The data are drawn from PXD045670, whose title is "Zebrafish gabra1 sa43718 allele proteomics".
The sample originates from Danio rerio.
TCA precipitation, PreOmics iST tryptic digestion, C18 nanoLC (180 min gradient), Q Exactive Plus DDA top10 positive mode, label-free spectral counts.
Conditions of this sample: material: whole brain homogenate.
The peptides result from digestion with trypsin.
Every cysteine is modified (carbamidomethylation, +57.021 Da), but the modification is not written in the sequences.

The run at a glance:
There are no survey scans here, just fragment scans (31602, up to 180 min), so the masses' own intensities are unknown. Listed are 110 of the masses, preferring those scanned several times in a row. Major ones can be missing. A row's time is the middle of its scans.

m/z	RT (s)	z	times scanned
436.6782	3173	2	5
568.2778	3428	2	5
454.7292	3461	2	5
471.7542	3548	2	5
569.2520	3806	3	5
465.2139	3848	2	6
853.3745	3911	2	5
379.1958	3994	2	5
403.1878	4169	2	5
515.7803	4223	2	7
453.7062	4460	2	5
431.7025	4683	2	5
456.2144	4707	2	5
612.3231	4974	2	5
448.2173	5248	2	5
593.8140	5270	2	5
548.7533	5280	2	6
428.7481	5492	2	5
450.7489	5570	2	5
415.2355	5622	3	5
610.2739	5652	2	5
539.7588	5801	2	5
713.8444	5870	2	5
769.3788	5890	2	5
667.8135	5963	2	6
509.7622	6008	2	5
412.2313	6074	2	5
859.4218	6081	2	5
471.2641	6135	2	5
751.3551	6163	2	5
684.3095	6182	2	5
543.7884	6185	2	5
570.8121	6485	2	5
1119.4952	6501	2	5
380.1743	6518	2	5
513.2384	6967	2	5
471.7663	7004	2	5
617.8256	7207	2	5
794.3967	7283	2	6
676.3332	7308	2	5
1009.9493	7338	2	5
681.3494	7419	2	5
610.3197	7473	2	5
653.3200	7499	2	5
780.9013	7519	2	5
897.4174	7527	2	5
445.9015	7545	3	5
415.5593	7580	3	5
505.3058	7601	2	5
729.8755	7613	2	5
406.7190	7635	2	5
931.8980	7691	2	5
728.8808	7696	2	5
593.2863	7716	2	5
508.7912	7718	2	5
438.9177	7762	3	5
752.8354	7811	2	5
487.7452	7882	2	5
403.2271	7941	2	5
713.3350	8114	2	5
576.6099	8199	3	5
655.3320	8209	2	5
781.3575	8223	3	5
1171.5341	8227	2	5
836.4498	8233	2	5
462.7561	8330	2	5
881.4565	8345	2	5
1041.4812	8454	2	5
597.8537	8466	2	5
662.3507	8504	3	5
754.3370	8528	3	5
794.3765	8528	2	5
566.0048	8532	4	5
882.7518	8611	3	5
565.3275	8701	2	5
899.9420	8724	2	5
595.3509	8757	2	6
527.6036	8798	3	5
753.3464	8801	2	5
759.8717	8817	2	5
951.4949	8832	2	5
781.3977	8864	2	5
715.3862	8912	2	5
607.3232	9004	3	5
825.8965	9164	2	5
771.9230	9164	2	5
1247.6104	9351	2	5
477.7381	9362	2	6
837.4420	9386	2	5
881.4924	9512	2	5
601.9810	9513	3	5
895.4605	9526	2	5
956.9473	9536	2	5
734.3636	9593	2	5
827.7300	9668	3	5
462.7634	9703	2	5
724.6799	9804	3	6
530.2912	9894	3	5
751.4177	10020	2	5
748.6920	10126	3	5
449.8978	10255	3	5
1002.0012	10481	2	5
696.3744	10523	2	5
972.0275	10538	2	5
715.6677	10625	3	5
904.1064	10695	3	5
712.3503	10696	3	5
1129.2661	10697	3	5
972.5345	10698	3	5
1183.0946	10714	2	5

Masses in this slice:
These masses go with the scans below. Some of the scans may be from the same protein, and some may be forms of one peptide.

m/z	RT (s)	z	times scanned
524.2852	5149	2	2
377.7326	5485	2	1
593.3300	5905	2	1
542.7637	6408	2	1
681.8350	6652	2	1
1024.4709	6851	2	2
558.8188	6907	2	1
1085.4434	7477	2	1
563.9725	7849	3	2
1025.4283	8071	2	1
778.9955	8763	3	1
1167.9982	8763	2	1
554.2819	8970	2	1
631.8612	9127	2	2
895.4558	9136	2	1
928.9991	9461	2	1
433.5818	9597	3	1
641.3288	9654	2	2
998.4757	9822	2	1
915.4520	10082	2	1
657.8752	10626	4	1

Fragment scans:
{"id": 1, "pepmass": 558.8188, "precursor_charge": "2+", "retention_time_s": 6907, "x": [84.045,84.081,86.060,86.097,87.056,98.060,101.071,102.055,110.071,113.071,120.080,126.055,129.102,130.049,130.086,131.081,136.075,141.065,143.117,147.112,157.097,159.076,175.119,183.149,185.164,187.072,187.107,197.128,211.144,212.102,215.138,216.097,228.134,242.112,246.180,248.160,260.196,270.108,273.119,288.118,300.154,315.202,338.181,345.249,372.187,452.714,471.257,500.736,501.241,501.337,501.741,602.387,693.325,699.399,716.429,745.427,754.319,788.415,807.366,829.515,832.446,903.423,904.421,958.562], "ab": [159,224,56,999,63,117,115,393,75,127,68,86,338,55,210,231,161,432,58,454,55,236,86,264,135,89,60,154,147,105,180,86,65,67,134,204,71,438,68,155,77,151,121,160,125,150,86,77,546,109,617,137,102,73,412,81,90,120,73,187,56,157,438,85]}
Ions assigned:
  147.11 y1+ +K
  246.18 y2+ +V
  345.25 y3+ +V
  501.34 y5+ +GV
  602.39 y6+ +T
  716.43 y7+ +N
  829.52 y8+ +I
  958.56 y9+ +E
  159.08 b2+ +GT
  288.12 b3+ +E
  129.10 y1-H2O+
  130.09 y1-NH3+
  699.40 y7-NH3+
  141.07 b2-H2O+
  270.11 b3-H2O+
  131.08 a2+
  273.12 NTG internal
  372.19 NTGV internal
  84.05 immonium E-H2O
  84.08 immonium K-NH3
  86.10 immonium L/I
  87.06 immonium N
  102.06 immonium E
Best match: GTEINTGVVVK
Conf.: 0.99
Next best: none close
Protein: Eukaryotic translation initiation factor 3 subunit C (eif3c, Q6PFQ2)

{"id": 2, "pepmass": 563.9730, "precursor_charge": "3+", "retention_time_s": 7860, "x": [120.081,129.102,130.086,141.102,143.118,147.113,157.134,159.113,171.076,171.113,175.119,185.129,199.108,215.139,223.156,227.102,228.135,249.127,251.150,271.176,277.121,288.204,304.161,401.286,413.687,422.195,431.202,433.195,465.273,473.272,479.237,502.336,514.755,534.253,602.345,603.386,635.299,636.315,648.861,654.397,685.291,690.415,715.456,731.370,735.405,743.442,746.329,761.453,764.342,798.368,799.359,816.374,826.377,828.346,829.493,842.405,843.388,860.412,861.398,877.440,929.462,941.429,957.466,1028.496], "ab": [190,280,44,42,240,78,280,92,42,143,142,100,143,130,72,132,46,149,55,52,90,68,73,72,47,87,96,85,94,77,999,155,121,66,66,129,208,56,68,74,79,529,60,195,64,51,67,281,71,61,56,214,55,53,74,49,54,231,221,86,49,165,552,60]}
Ions assigned:
  175.12 y1+ +R
  288.20 y2+ +I
  401.29 y3+ +I
  502.34 y4+ +T
  603.39 y5+ +T
  690.42 y6+ +S
  761.45 y7+ +A
  816.37 b7+
  929.46 b8+ +L
  271.18 y2-NH3+
  743.44 y7-H2O+
  798.37 b7-H2O+
  636.32 b12-H2O++
Best match: LKDEDTNLASTTIIR
Conf.: 0.99
Next best: none close
Protein: Arrestin 3a, retinal (X-arrestin) isoform X1 (arr3a, A0AC58GJK7)

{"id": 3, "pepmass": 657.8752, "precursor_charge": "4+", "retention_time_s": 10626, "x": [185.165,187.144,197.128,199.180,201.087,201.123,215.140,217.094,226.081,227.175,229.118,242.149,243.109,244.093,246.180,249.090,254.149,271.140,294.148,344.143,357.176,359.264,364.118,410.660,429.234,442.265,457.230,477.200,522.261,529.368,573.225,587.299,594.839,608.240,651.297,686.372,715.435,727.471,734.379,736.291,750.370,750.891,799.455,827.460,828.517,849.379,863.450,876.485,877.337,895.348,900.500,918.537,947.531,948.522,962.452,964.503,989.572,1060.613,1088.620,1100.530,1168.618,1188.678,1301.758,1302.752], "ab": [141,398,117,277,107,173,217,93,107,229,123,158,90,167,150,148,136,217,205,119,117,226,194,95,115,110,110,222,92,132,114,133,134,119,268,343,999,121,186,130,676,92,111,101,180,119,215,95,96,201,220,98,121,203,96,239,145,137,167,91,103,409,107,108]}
Ions assigned:
  246.18 y2+ +VK
  359.26 y3+ +L
  529.37 y5+ +GI
  715.44 y7+ +GE
  828.52 y8+ +L
  271.14 b3+ +AAQ
  876.49 b8+
  947.53 b9+ +A
  1060.61 b10+ +L
  1188.68 b12+ +AG
  594.84 b12++
  1301.76 b13+ +I
  1168.62 y11-NH3+
  948.52 b19-H2O++
  226.08 GEG-H2O internal
  242.15 LAG internal
  244.09 GEG internal
  357.18 LGEG internal
  1302.75 b13+ M+1
Best match: AAQIELLHALAGIAAENNLGEGILVK
Conf.: 0.90
Next best: none close
Protein: Eukaryotic translation initiation factor 3 subunit C (eif3c, Q6PFQ2)

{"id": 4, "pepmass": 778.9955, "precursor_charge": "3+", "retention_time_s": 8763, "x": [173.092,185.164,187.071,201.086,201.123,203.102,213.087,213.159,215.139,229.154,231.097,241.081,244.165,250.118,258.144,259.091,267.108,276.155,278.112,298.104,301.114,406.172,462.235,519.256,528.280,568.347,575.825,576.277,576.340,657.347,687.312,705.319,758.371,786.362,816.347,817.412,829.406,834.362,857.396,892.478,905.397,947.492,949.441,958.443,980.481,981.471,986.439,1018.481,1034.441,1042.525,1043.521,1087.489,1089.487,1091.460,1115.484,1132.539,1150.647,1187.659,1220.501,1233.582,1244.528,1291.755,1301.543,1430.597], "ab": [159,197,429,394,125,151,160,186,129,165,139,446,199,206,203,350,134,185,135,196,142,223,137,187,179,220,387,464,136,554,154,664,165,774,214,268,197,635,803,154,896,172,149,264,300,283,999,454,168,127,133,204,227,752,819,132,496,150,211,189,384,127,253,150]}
Ions assigned:
  276.16 y2+ +EK
  462.24 y3+ +W
  519.26 y4+ +G
  576.28 y5+ +G
  705.32 y6+ +E
  834.36 y7+ +E
  905.40 y8+ +A
  1034.44 y9+ +E
  1091.46 y10+ +G
  1220.50 y11+ +E
  528.28 b4+
  786.36 b6+ +EE
  857.40 b7+ +A
  986.44 b8+ +E
  1115.48 b9+ +E
  1244.53 b10+ +E
  1301.54 b11+ +G
  1430.60 b12+ +E
  258.14 y2-H2O+
  687.31 y6-H2O+
  816.35 y7-H2O+
  758.37 a6+
  829.41 a7+
  958.44 a8+
  1087.49 a9+
  173.09 EA-CO internal
  187.07 EG internal
  201.09 EA internal
  231.10 EE-CO internal
  241.08 EE-H2O internal
  259.09 EE internal
Best match: ERIEEEAEEEGEAEEGGWEK
Conf.: 0.90
Next best: none close
Protein: Eukaryotic translation initiation factor 3 subunit C (eif3c, Q6PFQ2)

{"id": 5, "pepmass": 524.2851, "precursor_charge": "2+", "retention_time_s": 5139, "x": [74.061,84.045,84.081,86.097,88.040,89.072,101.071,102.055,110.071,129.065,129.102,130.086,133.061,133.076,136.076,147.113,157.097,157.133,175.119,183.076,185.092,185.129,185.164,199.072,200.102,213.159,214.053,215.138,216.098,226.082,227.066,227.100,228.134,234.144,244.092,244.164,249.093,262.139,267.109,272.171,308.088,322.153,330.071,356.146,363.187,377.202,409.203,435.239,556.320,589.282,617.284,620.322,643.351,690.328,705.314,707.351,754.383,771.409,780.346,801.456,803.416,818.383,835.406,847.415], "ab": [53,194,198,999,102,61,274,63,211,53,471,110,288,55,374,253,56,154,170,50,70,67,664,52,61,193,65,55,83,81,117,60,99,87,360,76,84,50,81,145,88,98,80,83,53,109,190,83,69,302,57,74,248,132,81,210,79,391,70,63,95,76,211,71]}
Ions assigned:
  175.12 y1+ +R
  322.15 y2+ +M(ox)
  435.24 y3+ +I
  620.32 y5+ +NA
  707.35 y6+ +S
  835.41 y7+ +Q
  213.16 b2+ +IV
  556.32 y5-CH4SO+
  643.35 y6-CH4SO+
  690.33 y6-NH3+
  771.41 y7-CH4SO+
  818.38 y7-NH3+
  409.20 y7-H2O++
  185.16 a2+
  84.05 immonium Q-NH3
  86.10 immonium L/I
  101.07 immonium Q
Best match: IVQSNAIM(ox)R
Conf.: 0.99
Next best: none close
Protein: glutathione transferase (gstm.1, Q6PFJ6)

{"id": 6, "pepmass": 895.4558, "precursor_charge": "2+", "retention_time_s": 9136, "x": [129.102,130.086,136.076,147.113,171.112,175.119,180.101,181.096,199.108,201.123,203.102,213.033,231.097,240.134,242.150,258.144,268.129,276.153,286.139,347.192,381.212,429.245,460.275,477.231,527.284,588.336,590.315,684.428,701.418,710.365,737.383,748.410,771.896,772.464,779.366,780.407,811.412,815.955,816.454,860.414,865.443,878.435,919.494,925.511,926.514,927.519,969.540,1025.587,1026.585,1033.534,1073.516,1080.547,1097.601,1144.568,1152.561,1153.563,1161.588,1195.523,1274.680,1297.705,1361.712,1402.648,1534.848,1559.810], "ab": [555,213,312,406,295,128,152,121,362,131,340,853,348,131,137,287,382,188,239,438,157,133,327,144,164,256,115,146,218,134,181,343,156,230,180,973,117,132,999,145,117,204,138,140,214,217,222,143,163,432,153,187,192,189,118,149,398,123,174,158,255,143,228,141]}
Ions assigned:
  147.11 y1+ +K
  276.15 y2+ +E
  347.19 y3+ +A
  460.28 y4+ +L
  588.34 y5+ +Q
  701.42 y6+ +L
  772.46 y7+ +A
  919.49 y8+ +M(ox)
  1033.53 y9+ +N
  1161.59 y10+ +Q
  1274.68 y11+ +L
  1361.71 y12+ +S
  1559.81 y14+ +PT
  780.41 y14++
  231.10 b2+ +TE
  129.10 y1-H2O+
  130.09 y1-NH3+
  258.14 y2-H2O+
  969.54 y9-CH4SO+
  1097.60 y10-CH4SO+
  1144.57 y10-NH3+
  1297.71 y12-CH4SO+
  748.41 y14-CH4SO++
  771.90 y14-NH3++
  203.10 a2+
  268.13 PTS-H2O internal
  286.14 PTS internal
  527.28 PTSLQ internal
Best match: TEPTSLQNM(ox)ALQLAEK
Conf.: 0.99
Next best: none close
Protein: Eukaryotic translation initiation factor 3 subunit C (eif3c, Q6PFQ2)

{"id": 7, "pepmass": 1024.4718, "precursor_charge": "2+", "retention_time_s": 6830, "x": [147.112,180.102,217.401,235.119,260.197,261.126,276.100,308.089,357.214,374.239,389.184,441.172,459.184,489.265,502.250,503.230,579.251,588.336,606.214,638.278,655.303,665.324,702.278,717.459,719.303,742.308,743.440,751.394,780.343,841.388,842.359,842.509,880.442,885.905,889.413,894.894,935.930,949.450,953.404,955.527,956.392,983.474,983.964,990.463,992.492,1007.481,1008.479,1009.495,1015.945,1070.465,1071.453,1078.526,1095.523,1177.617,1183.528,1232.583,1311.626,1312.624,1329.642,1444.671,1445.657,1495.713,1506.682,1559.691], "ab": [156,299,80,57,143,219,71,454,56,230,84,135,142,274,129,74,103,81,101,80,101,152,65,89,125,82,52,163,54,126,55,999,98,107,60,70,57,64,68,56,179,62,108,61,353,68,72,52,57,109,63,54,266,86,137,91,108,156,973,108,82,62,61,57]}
Ions assigned:
  147.11 y1+ +K
  260.20 y2+ +L
  374.24 y3+ +N
  489.27 y4+ +D
  588.34 y5+ +V
  751.39 y6+ +Y
  880.44 y7+ +E
  1095.52 y9+ +SQ
  1232.58 y10+ +H
  1329.64 y11+ +P
  665.32 y11++
  1444.67 y12+ +D
  261.13 b2+ +IM(ox)
  389.18 b3+ +Q
  503.23 b4+ +N
  719.30 b6+ +TD
  953.40 b8+ +PH
  1559.69 b13+
  780.34 b13++
  357.21 y3-NH3+
  1311.63 y11-H2O+
  1312.62 y11-NH3+
  885.91 y15-NH3++
  655.30 b6-CH4SO+
  702.28 b6-NH3+
  889.41 b8-CH4SO+
  235.12 PH internal
  276.10 M(ox)Q internal
  459.18 QNTD internal
  579.25 PHSQE internal
Best match: IM(ox)QNTDPHSQEYVDNLK
Conf.: 0.99
Next best: none close
Protein: Eukaryotic translation initiation factor 3 subunit C (eif3c, Q6PFQ2)

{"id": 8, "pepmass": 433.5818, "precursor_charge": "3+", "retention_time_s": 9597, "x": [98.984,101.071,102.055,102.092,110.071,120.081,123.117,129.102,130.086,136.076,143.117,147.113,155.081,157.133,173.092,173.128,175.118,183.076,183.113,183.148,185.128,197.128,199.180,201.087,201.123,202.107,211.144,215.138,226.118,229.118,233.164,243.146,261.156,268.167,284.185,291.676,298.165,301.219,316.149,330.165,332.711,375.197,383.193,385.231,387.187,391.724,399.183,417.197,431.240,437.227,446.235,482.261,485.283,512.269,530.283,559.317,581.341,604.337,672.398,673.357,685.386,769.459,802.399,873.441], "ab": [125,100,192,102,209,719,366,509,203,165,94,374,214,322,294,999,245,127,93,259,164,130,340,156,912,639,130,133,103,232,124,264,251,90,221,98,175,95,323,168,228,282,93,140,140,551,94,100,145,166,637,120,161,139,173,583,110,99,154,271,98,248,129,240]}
Ions assigned:
  147.11 y1+ +K
  261.16 y2+ +N
  375.20 y3+ +N
  446.24 y4+ +A
  559.32 y5+ +L
  672.40 y6+ +L
  769.46 y7+ +P
  385.23 y7++
  201.12 b2+ +SL
  316.15 b3+ +D
  530.28 b5+ +IT
  129.10 y1-H2O+
  130.09 y1-NH3+
  243.15 y2-H2O+
  183.11 b2-H2O+
  512.27 b5-H2O+
  173.13 a2+
  330.17 DIT internal
Best match: SLDITPLLANNK
Conf.: 0.95
Next best: none close
Protein: Arrestin 3a, retinal (X-arrestin) isoform X1 (arr3a, A0AC58GJK7)

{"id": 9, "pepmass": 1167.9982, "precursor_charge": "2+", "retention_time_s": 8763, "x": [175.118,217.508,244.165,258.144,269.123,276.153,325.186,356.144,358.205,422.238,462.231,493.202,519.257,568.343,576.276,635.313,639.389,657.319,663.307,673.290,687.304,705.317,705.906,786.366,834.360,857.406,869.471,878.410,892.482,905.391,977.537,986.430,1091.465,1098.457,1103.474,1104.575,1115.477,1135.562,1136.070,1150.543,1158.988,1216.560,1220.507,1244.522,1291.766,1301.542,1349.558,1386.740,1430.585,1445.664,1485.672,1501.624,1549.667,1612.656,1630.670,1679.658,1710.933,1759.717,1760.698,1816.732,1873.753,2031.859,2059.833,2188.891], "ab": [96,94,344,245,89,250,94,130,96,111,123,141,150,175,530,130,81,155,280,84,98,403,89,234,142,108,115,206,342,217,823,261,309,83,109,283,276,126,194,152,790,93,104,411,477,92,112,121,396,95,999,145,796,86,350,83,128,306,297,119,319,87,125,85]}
Same neutral mass as scan 4, in a different charge state and at about the same time. The peaks in common include that scan's y3+, y4+, y5+, y6+, y7+, y8+, y10+ and y11+.
Ions assigned:
  276.15 y2+ +EK
  462.23 y3+ +W
  519.26 y4+ +G
  576.28 y5+ +G
  705.32 y6+ +E
  834.36 y7+ +E
  905.39 y8+ +A
  1091.47 y10+ +GE
  1220.51 y11+ +E
  1349.56 y12+ +E
  1103.47 y19++
  657.32 b5+
  786.37 b6+ +E
  857.41 b7+ +A
  986.43 b8+ +E
  1115.48 b9+ +E
  1244.52 b10+ +E
  1301.54 b11+ +G
  1430.59 b12+ +E
  1501.62 b13+ +A
  1630.67 b14+ +E
  1759.72 b15+ +E
  1816.73 b16+ +G
  1873.75 b17+ +G
  2059.83 b18+ +W
  2188.89 b19+ +E
  258.14 y2-H2O+
  687.30 y6-H2O+
  2031.86 y18-H2O+
  269.12 b2-NH3+
  1098.46 b9-NH3+
  1612.66 b14-H2O+
  1158.99 precursor-H2O++
Best match: ERIEEEAEEEGEAEEGGWEK
Conf.: 0.99
Next best: none close
Protein: Eukaryotic translation initiation factor 3 subunit C (eif3c, Q6PFQ2)

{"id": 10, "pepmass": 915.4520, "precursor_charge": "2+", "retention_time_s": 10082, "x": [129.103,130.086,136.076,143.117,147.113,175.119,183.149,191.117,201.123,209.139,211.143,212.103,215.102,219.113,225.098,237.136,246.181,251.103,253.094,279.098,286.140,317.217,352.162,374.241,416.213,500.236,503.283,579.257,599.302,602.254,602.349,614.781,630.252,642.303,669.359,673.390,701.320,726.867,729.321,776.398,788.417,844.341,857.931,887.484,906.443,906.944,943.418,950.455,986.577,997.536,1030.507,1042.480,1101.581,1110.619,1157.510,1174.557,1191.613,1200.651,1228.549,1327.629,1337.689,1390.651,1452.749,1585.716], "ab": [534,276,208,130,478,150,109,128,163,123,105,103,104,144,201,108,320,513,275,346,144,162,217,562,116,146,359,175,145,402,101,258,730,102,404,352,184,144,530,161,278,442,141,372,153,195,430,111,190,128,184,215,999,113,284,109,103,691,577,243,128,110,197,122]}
Ions assigned:
  147.11 y1+ +K
  246.18 y2+ +V
  317.22 y3+ +A
  374.24 y4+ +G
  503.28 y5+ +E
  602.35 y6+ +V
  673.39 y7+ +A
  788.42 y8+ +D
  887.48 y9+ +V
  1101.58 y11+ +DV
  1200.65 y12+ +V
  669.36 y13++ +H
  1452.75 y14+ +D
  726.87 y14++
  776.40 y15++ +V
  857.93 y16++ +Y
  279.10 b2+ +DY
  630.25 b5+ +VDH
  729.32 b6+ +V
  844.34 b7+ +D
  943.42 b8+ +V
  1042.48 b9+ +V
  1157.51 b10+ +D
  579.26 b10++
  1228.55 b11+ +A
  614.78 b11++
  1327.63 b12+ +V
  129.10 y1-H2O+
  130.09 y1-NH3+
  251.10 a2+
  602.25 a5+
  906.44 precursor-H2O++
  906.94 precursor-NH3++
  209.14 HV-CO internal
  215.10 VD internal
  225.10 DH-CO internal
  237.14 HV internal
  253.09 DH internal
  286.14 VDA internal
  352.16 VDH internal
  136.08 immonium Y
Best match: DYVDHVDVVDAVEGAVK
Conf.: 0.99
Next best: none close
Protein: Arrestin 3a, retinal (X-arrestin) isoform X1 (arr3a, A0AC58GJK7)

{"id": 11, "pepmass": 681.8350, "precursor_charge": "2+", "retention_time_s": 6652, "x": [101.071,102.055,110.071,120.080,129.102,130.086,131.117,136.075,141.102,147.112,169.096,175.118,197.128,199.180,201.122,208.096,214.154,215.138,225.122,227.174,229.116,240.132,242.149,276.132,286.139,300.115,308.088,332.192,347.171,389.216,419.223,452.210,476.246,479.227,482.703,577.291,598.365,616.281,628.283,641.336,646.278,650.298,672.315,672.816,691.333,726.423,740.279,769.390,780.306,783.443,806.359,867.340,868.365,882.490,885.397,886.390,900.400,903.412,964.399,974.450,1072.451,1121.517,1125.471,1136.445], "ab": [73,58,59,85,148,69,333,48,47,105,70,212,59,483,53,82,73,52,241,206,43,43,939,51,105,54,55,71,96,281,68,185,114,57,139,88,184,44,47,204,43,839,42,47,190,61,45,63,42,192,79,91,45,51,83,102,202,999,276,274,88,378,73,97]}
Ions assigned:
  147.11 y1+ +K
  332.19 y3+ +GQ
  419.22 y4+ +S
  476.25 y5+ +G
  577.29 y6+ +T
  691.33 y7+ +N
  806.36 y8+ +D
  903.41 y9+ +P
  452.21 y9++
  974.45 y10+ +A
  1121.52 y11+ +F
  242.15 b2+ +IQ
  389.22 b3+ +F
  129.10 y1-H2O+
  130.09 y1-NH3+
  885.40 y9-H2O+
  886.39 y9-NH3+
  616.28 y12-H2O++
  225.12 b2-NH3+
  214.15 a2+
  141.10 AP-CO internal
  169.10 AP internal
  276.13 QF internal
  347.17 QFA internal
  101.07 immonium Q
  120.08 immonium F
Best match: IQFAPDNTGSGQK
Conf.: 0.99
Next best: none close
Protein: Arrestin 3a, retinal (X-arrestin) isoform X1 (arr3a, A0AC58GJK7)

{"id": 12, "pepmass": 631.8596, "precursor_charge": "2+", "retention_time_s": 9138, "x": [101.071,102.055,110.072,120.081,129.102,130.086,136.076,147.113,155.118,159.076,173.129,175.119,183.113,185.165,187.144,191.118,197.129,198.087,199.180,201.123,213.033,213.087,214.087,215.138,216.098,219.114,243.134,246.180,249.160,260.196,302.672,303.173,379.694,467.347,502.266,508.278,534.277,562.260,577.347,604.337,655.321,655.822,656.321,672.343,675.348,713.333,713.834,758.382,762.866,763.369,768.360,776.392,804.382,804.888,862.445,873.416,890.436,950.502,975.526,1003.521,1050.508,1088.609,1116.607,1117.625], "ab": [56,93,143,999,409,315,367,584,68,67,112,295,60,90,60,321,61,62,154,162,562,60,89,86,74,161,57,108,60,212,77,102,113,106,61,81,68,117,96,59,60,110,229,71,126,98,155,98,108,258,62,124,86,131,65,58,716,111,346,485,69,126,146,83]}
Ions assigned:
  147.11 y1+ +K
  260.20 y2+ +I
  562.26 b4+
  675.35 b5+ +L
  776.39 b6+ +T
  890.44 b7+ +N
  1003.52 b8+ +L
  502.27 b8++
  1116.61 b9+ +I
  129.10 y1-H2O+
  130.09 y1-NH3+
  1088.61 y9-H2O+
  758.38 b6-H2O+
  379.69 b6-H2O++
  873.42 b7-NH3+
  862.45 a7+
  975.53 a8+
  102.06 immonium E
  120.08 immonium F
Best match: RFEELTNLIK
Conf.: 0.99
Next best: none close
Protein: Eukaryotic translation initiation factor 3 subunit C (eif3c, Q6PFQ2)

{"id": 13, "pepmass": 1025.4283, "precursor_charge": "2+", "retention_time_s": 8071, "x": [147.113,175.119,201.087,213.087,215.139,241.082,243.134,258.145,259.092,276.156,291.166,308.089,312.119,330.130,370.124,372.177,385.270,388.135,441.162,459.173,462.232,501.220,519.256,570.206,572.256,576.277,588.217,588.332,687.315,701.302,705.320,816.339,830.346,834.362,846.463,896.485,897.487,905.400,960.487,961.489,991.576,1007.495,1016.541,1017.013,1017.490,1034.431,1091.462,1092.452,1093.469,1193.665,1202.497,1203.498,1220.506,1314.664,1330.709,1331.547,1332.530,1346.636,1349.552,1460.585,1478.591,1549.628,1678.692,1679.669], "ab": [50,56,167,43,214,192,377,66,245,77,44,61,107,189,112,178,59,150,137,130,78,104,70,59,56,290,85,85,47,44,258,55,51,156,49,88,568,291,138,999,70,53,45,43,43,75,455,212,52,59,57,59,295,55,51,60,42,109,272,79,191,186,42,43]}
Compared with scan 4, this peptide measures about 285.12 Da lighter. Shared peaks include scan 4's y3+, y4+, y5+, y6+, y7+, y8+, y10+ and y11+. Shifted by that mass: scan 4's b8+ to 701.30 (b6+ here), b9+ to 830.35 (b7+ here).
Ions assigned:
  147.11 y1+ +K
  276.16 y2+ +E
  462.23 y3+ +W
  519.26 y4+ +G
  576.28 y5+ +G
  705.32 y6+ +E
  834.36 y7+ +E
  905.40 y8+ +A
  1091.46 y10+ +GE
  1220.51 y11+ +E
  1349.55 y12+ +E
  1478.59 y13+ +E
  1549.63 y14+ +A
  243.13 b2+ +IE
  372.18 b3+ +E
  501.22 b4+ +E
  572.26 b5+ +A
  701.30 b6+ +E
  830.35 b7+ +E
  258.15 y2-H2O+
  687.32 y6-H2O+
  1202.50 y11-H2O+
  1331.55 y12-H2O+
  1332.53 y12-NH3+
  1460.59 y13-H2O+
  215.14 a2+
  201.09 EA internal
  241.08 EE-H2O internal
  259.09 EE internal
  312.12 EEA-H2O internal
  330.13 EEA internal
  370.12 EEE-H2O internal
  388.14 EEE internal
  459.17 EEEA internal
  1203.50 y11-H2O+ M+1
Best match: IEEEAEEEGEAEEGGWEK
Conf.: 0.99
Next best: none close
Protein: Eukaryotic translation initiation factor 3 subunit C (eif3c, Q6PFQ2)

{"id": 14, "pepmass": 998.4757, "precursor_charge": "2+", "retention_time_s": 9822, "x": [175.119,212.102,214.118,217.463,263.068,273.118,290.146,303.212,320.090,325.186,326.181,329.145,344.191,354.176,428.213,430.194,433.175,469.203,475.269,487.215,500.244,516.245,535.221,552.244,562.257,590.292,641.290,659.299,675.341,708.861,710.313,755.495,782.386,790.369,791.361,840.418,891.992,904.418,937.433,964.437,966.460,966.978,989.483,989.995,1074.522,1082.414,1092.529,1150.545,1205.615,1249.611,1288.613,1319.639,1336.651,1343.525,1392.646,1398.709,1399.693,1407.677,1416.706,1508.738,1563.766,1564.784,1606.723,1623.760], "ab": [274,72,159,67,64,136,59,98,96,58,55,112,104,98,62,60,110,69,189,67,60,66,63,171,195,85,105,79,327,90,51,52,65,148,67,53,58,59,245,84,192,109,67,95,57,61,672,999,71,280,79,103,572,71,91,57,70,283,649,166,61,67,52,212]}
Ions assigned:
  303.21 y2+ +RK
  475.27 y4+ +GD
  590.29 y5+ +D
  1092.53 y9+
  1205.62 y10+ +L
  1319.64 y11+ +N
  1416.71 y12+ +P
  708.86 y12++
  1563.77 y13+ +F
  782.39 y13++
  433.18 b4+
  904.42 b8+
  1074.52 y9-H2O+
  1398.71 y12-H2O+
  1399.69 y12-NH3+
  516.25 b5-CH4SO+
  659.30 b6-H2O+
  840.42 b8-CH4SO+
  989.48 precursor-H2O++
  320.09 GM(ox)D internal
  325.19 PNL internal
Best match: LGM(ox)DFPNLPYLEDGDRK
Conf.: 0.98
Next best: none close
Protein: glutathione transferase (gstm.1, Q6PFJ6)
Apparently also in the isolation window: GTGGVDTASVGGVFDISNADR/2 at m/z 997.97, with y1+ 175.12, b4+ 273.12, y2+ 290.15, b6+ 487.22, y5+ 562.26, y6+ 675.34, y7+ 790.37, y8+ 937.43, y11+ 1150.55, y12+ 1249.61, y13+ 1336.65, y14+ 1407.68, y15+ 1508.74, y16+ 1623.76

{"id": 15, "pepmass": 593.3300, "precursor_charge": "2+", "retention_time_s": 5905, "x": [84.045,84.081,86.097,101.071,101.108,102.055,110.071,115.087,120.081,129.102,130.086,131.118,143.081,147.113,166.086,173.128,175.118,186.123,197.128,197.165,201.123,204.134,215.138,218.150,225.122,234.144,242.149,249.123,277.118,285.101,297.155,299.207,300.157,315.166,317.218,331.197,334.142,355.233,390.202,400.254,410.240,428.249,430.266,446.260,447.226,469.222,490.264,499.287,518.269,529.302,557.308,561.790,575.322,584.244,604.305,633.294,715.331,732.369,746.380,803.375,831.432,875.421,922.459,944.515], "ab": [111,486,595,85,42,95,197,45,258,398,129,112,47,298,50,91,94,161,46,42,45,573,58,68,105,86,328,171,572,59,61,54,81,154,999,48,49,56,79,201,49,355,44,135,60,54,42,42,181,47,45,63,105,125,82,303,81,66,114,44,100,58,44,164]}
Ions assigned:
  147.11 y1+ +K
  218.15 y2+ +A
  490.26 y5+ +GQS
  604.31 y6+ +N
  732.37 y7+ +Q
  831.43 y8+ +V
  944.52 y9+ +L
  242.15 b2+ +LQ
  355.23 b3+ +L
  129.10 y1-H2O+
  130.09 y1-NH3+
  201.12 y2-NH3+
  715.33 y7-NH3+
  225.12 b2-NH3+
  84.05 immonium Q-NH3
  84.08 immonium K-NH3
  86.10 immonium L/I
  101.07 immonium Q
  101.11 immonium K
Best match: LQLVQNGQSAK
Conf.: 0.90
Next best: none close
Protein: Phenylalanine--tRNA ligase alpha subunit (farsa, Q1JPX3)

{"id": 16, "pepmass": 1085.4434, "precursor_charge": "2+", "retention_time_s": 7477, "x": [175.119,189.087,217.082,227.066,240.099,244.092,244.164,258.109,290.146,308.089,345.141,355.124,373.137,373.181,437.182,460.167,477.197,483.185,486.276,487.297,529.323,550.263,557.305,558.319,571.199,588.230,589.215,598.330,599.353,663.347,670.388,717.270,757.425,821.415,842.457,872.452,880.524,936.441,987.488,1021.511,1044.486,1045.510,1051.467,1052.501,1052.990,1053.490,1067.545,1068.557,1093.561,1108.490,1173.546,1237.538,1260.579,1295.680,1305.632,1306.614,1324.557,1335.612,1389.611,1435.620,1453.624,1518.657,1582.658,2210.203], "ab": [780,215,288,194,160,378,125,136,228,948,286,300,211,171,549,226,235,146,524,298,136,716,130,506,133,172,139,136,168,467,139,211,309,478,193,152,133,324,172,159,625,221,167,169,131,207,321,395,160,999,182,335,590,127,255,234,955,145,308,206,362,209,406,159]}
Ions assigned:
  175.12 y1+ +R
  290.15 y2+ +D
  437.18 y3+ +M(ox)
  550.26 y4+ +I
  663.35 y5+ +I
  821.42 y7+ +SA
  936.44 y8+ +D
  1051.47 y9+ +D
  1108.49 y10+ +G
  1237.54 y11+ +E
  1324.56 y12+ +S
  1453.62 y13+ +E
  1582.66 y14+ +E
  217.08 b2+ +SE
  345.14 b3+ +Q
  460.17 b4+ +D
  588.23 b5+ +Q
  717.27 b6+ +E
  373.18 y3-CH4SO+
  599.35 y5-CH4SO+
  670.39 y6-CH4SO+
  757.43 y7-CH4SO+
  872.45 y8-CH4SO+
  1389.61 y13-CH4SO+
  1435.62 y13-H2O+
  1518.66 y14-CH4SO+
  571.20 b5-NH3+
  189.09 a2+
  240.10 EQ-H2O internal
  244.09 QD internal
  258.11 EQ internal
  355.12 EQD-H2O internal
  373.14 EQD internal
Best match: SEQDQEESEGDDSAIIM(ox)DR
Conf.: 0.99
Next best: none close
Protein: Eukaryotic translation initiation factor 3 subunit C (eif3c, Q6PFQ2)

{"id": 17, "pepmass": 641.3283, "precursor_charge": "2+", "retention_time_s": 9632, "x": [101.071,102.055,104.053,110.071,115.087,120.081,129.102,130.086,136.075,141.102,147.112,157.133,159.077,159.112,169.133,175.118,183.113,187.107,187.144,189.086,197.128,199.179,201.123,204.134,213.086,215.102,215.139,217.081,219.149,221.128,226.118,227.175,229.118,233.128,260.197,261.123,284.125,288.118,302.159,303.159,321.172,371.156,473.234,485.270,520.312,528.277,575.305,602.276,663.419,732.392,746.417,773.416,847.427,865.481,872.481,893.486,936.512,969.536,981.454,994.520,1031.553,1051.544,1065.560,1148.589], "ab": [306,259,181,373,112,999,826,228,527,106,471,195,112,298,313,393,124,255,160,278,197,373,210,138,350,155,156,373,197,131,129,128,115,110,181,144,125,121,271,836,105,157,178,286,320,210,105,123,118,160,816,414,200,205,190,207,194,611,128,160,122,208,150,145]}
Ions assigned:
  175.12 y1+ +R
  746.42 y6+
  893.49 y7+ +F
  1065.56 y9+ +AT
  217.08 b2+ +SE
  288.12 b3+ +A
  485.27 y4-NH3+
  371.16 b4-H2O+
  189.09 a2+
  102.06 immonium E
  120.08 immonium F
Best match: SEATFPFVVER
Conf.: 0.99
Next best: none close
Protein: Ubiquitin carboxyl-terminal hydrolase 7 (usp7, A0A8M3B8A7)

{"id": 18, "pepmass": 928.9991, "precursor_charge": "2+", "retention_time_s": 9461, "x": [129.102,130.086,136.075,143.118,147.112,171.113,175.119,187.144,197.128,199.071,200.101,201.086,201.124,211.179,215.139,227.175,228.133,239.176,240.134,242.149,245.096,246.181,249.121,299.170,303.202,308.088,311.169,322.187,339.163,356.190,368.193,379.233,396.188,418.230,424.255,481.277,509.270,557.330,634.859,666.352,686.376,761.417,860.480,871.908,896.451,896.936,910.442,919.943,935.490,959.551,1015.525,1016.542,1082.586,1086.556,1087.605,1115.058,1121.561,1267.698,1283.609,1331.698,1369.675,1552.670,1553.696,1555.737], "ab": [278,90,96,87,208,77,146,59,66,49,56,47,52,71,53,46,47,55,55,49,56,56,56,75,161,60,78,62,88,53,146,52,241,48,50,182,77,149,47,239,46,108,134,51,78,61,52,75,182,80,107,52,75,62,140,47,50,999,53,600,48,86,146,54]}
Ions assigned:
  175.12 y1+ +R
  761.42 y7+
  860.48 y8+ +V
  959.55 y9+ +V
  1087.61 y11+ +GA
  1331.70 y13+ +PM(ox)
  666.35 y13++
  171.11 b2+ +GI
  242.15 b3+ +A
  356.19 b4+ +N
  1267.70 y13-CH4SO+
  339.16 b4-NH3+
  396.19 b5-NH3+
  509.27 b6-NH3+
  143.12 a2+
  228.13 GAV internal
  299.17 IAN internal
Best match: GIANGIPM(ox)GAVVTTAEIAR
Conf.: 0.99
Next best: none close
Protein: Alanine--glyoxylate aminotransferase 2, mitochondrial (agxt2, Q4V8R2)

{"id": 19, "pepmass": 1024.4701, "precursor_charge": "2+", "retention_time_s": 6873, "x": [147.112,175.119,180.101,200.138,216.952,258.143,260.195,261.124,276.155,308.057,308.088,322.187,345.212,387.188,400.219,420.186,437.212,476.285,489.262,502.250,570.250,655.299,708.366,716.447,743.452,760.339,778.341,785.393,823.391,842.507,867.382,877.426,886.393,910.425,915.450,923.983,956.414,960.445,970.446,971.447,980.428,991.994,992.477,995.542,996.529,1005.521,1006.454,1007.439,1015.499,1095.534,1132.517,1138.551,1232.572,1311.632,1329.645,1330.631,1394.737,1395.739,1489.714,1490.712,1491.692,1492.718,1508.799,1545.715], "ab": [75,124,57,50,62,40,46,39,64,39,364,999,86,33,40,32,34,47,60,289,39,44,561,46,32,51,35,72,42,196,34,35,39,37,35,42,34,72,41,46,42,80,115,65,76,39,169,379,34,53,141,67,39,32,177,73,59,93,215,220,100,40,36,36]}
Same precursor as scan 7. Shared peaks include that scan's b2+, y1+, y2+, y4+, y9+, y10+ and y11+.
Ions assigned:
  147.11 y1+ +K
  260.20 y2+ +L
  489.26 y4+ +DN
  1095.53 y9+
  1232.57 y10+ +H
  1329.65 y11+ +P
  1545.72 y13+ +TD
  261.12 b2+ +IM(ox)
  1311.63 y11-H2O+
  655.30 b6-CH4SO+
Best match: IM(ox)QNTDPHSQEYVDNLK
Conf.: 0.90
Next best: none close
Protein: Eukaryotic translation initiation factor 3 subunit C (eif3c, Q6PFQ2)

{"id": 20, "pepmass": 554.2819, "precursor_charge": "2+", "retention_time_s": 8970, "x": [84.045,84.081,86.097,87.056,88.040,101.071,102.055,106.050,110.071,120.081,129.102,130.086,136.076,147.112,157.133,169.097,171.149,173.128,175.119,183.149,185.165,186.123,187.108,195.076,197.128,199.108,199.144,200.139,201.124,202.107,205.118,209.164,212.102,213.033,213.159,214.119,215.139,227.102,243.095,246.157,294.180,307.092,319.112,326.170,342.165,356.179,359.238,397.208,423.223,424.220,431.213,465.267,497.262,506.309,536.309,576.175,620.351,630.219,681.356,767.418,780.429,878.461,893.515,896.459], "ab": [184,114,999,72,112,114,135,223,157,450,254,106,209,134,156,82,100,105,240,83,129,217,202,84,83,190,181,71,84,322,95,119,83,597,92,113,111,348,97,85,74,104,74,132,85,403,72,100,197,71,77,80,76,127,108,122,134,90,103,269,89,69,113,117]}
Ions assigned:
  175.12 y1+ +R
  246.16 y2+ +A
  359.24 y3+ +I
  506.31 y4+ +F
  620.35 y5+ +N
  767.42 y6+ +F
  896.46 y7+ +E
  497.26 y8++ +P
  212.10 b2+ +NP
  878.46 y7-H2O+
  195.08 b2-NH3+
  87.06 a1+
  84.05 immonium E-H2O
  86.10 immonium L/I
  102.06 immonium E
  120.08 immonium F
Best match: NPEFNFIAR
Conf.: 0.99
Next best: none close
Protein: Desmocollin 2-like protein (dsc2l, F1QSQ0)

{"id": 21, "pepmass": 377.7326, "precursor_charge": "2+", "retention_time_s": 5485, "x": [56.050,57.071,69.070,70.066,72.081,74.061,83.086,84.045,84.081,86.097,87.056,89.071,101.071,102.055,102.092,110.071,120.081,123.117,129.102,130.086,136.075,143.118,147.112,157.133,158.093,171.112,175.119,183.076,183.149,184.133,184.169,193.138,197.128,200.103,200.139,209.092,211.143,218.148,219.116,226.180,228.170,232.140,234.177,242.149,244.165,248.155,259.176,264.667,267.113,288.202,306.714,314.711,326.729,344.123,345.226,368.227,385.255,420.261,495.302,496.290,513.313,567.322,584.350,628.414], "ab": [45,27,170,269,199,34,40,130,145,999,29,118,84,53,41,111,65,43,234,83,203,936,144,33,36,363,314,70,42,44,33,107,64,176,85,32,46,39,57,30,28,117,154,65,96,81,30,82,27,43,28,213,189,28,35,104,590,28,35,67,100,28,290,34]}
Ions assigned:
  175.12 y1+ +R
  288.20 y2+ +I
  385.26 y3+ +P
  513.31 y4+ +Q
  584.35 y5+ +A
  171.11 b2+ +GL
  242.15 b3+ +A
  158.09 y1-NH3+
  368.23 y3-NH3+
  495.30 y4-H2O+
  496.29 y4-NH3+
  567.32 y5-NH3+
  143.12 a2+
  183.15 PI-CO internal
  200.10 AQ internal
  211.14 PI internal
  70.07 immonium P
  84.05 immonium Q-NH3
  86.10 immonium L/I
  101.07 immonium Q
Best match: GLAQPIR
Conf.: 0.95
Next best: none close
Protein: glutathione transferase (gstm.1, Q6PFJ6)

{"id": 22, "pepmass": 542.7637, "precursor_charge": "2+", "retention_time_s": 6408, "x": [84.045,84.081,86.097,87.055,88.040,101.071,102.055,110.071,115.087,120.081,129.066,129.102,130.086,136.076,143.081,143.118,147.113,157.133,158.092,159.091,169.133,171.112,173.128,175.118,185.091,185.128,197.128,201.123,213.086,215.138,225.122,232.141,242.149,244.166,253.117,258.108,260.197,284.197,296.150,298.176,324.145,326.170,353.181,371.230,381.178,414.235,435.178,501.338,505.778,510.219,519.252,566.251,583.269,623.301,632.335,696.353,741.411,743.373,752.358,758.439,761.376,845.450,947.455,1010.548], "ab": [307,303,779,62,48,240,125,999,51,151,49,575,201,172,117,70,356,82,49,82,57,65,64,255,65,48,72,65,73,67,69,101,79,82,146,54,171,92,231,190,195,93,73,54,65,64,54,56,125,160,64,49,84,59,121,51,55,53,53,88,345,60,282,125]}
Ions assigned:
  175.12 y1+ +R
  232.14 y2+ +G
  519.25 y5+ +TGE
  632.34 y6+ +L
  761.38 y7+ +E
  947.46 y8+ +W
  324.15 b2+ +HW
  158.09 y1-NH3+
  743.37 y7-H2O+
  435.18 b3-H2O+
  296.15 a2+
  84.05 immonium E-H2O
  86.10 immonium L/I
  102.06 immonium E
  110.07 immonium H
  159.09 immonium W
Best match: HWELTGEGR
Conf.: 0.99
Next best: none close
Protein: Phenylalanine--tRNA ligase alpha subunit (farsa, Q1JPX3)

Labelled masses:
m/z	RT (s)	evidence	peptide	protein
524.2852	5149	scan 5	IVQSNAIM(ox)R	gstm.1
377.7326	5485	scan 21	GLAQPIR	gstm.1
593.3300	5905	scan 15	LQLVQNGQSAK	farsa
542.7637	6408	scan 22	HWELTGEGR	farsa
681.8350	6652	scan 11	IQFAPDNTGSGQK	arr3a
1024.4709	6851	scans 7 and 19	IM(ox)QNTDPHSQEYVDNLK	eif3c
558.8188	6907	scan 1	GTEINTGVVVK	eif3c
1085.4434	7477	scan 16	SEQDQEESEGDDSAIIM(ox)DR	eif3c
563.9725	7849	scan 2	LKDEDTNLASTTIIR	arr3a
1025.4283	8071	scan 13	IEEEAEEEGEAEEGGWEK	eif3c
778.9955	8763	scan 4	ERIEEEAEEEGEAEEGGWEK	eif3c
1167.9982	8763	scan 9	ERIEEEAEEEGEAEEGGWEK	eif3c
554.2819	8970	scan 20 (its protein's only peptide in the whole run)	NPEFNFIAR	dsc2l (rests on one peptide)
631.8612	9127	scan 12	RFEELTNLIK	eif3c
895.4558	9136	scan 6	TEPTSLQNM(ox)ALQLAEK	eif3c
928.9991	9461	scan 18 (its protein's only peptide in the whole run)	GIANGIPM(ox)GAVVTTAEIAR	agxt2 (rests on one peptide)
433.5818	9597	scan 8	SLDITPLLANNK	arr3a
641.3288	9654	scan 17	SEATFPFVVER	usp7
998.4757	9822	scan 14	LGM(ox)DFPNLPYLEDGDRK	gstm.1
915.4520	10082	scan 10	DYVDHVDVVDAVEGAVK	arr3a
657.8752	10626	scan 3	AAQIELLHALAGIAAENNLGEGILVK	eif3c

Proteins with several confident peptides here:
- Scans 1, 3, 4, 6, 7, 9, 12, 13, 16 and 19: 8 peptides of Eukaryotic translation initiation factor 3 subunit C (eif3c, Q6PFQ2). These scans cover residues 56-65, 284-303, 321-331, 348-373, 458-474, 531-549 and 846-861 of its 926 residues.
- Scans 2, 8, 10 and 11: 4 peptides of Arrestin 3a, retinal (X-arrestin) isoform X1 (arr3a, A0AC58GJK7). These scans cover residues 92-108, 239-251, 339-350 and 361-375 of its 426 residues.
- Scans 5, 14 and 21: 3 peptides of glutathione transferase (gstm.1, Q6PFJ6). These scans cover residues 12-18 and 53-78 of its 219 residues.
- Scans 15 and 22: 2 peptides of Phenylalanine--tRNA ligase alpha subunit (farsa, Q1JPX3). These scans cover residues 60-68 and 140-150 of its 497 residues.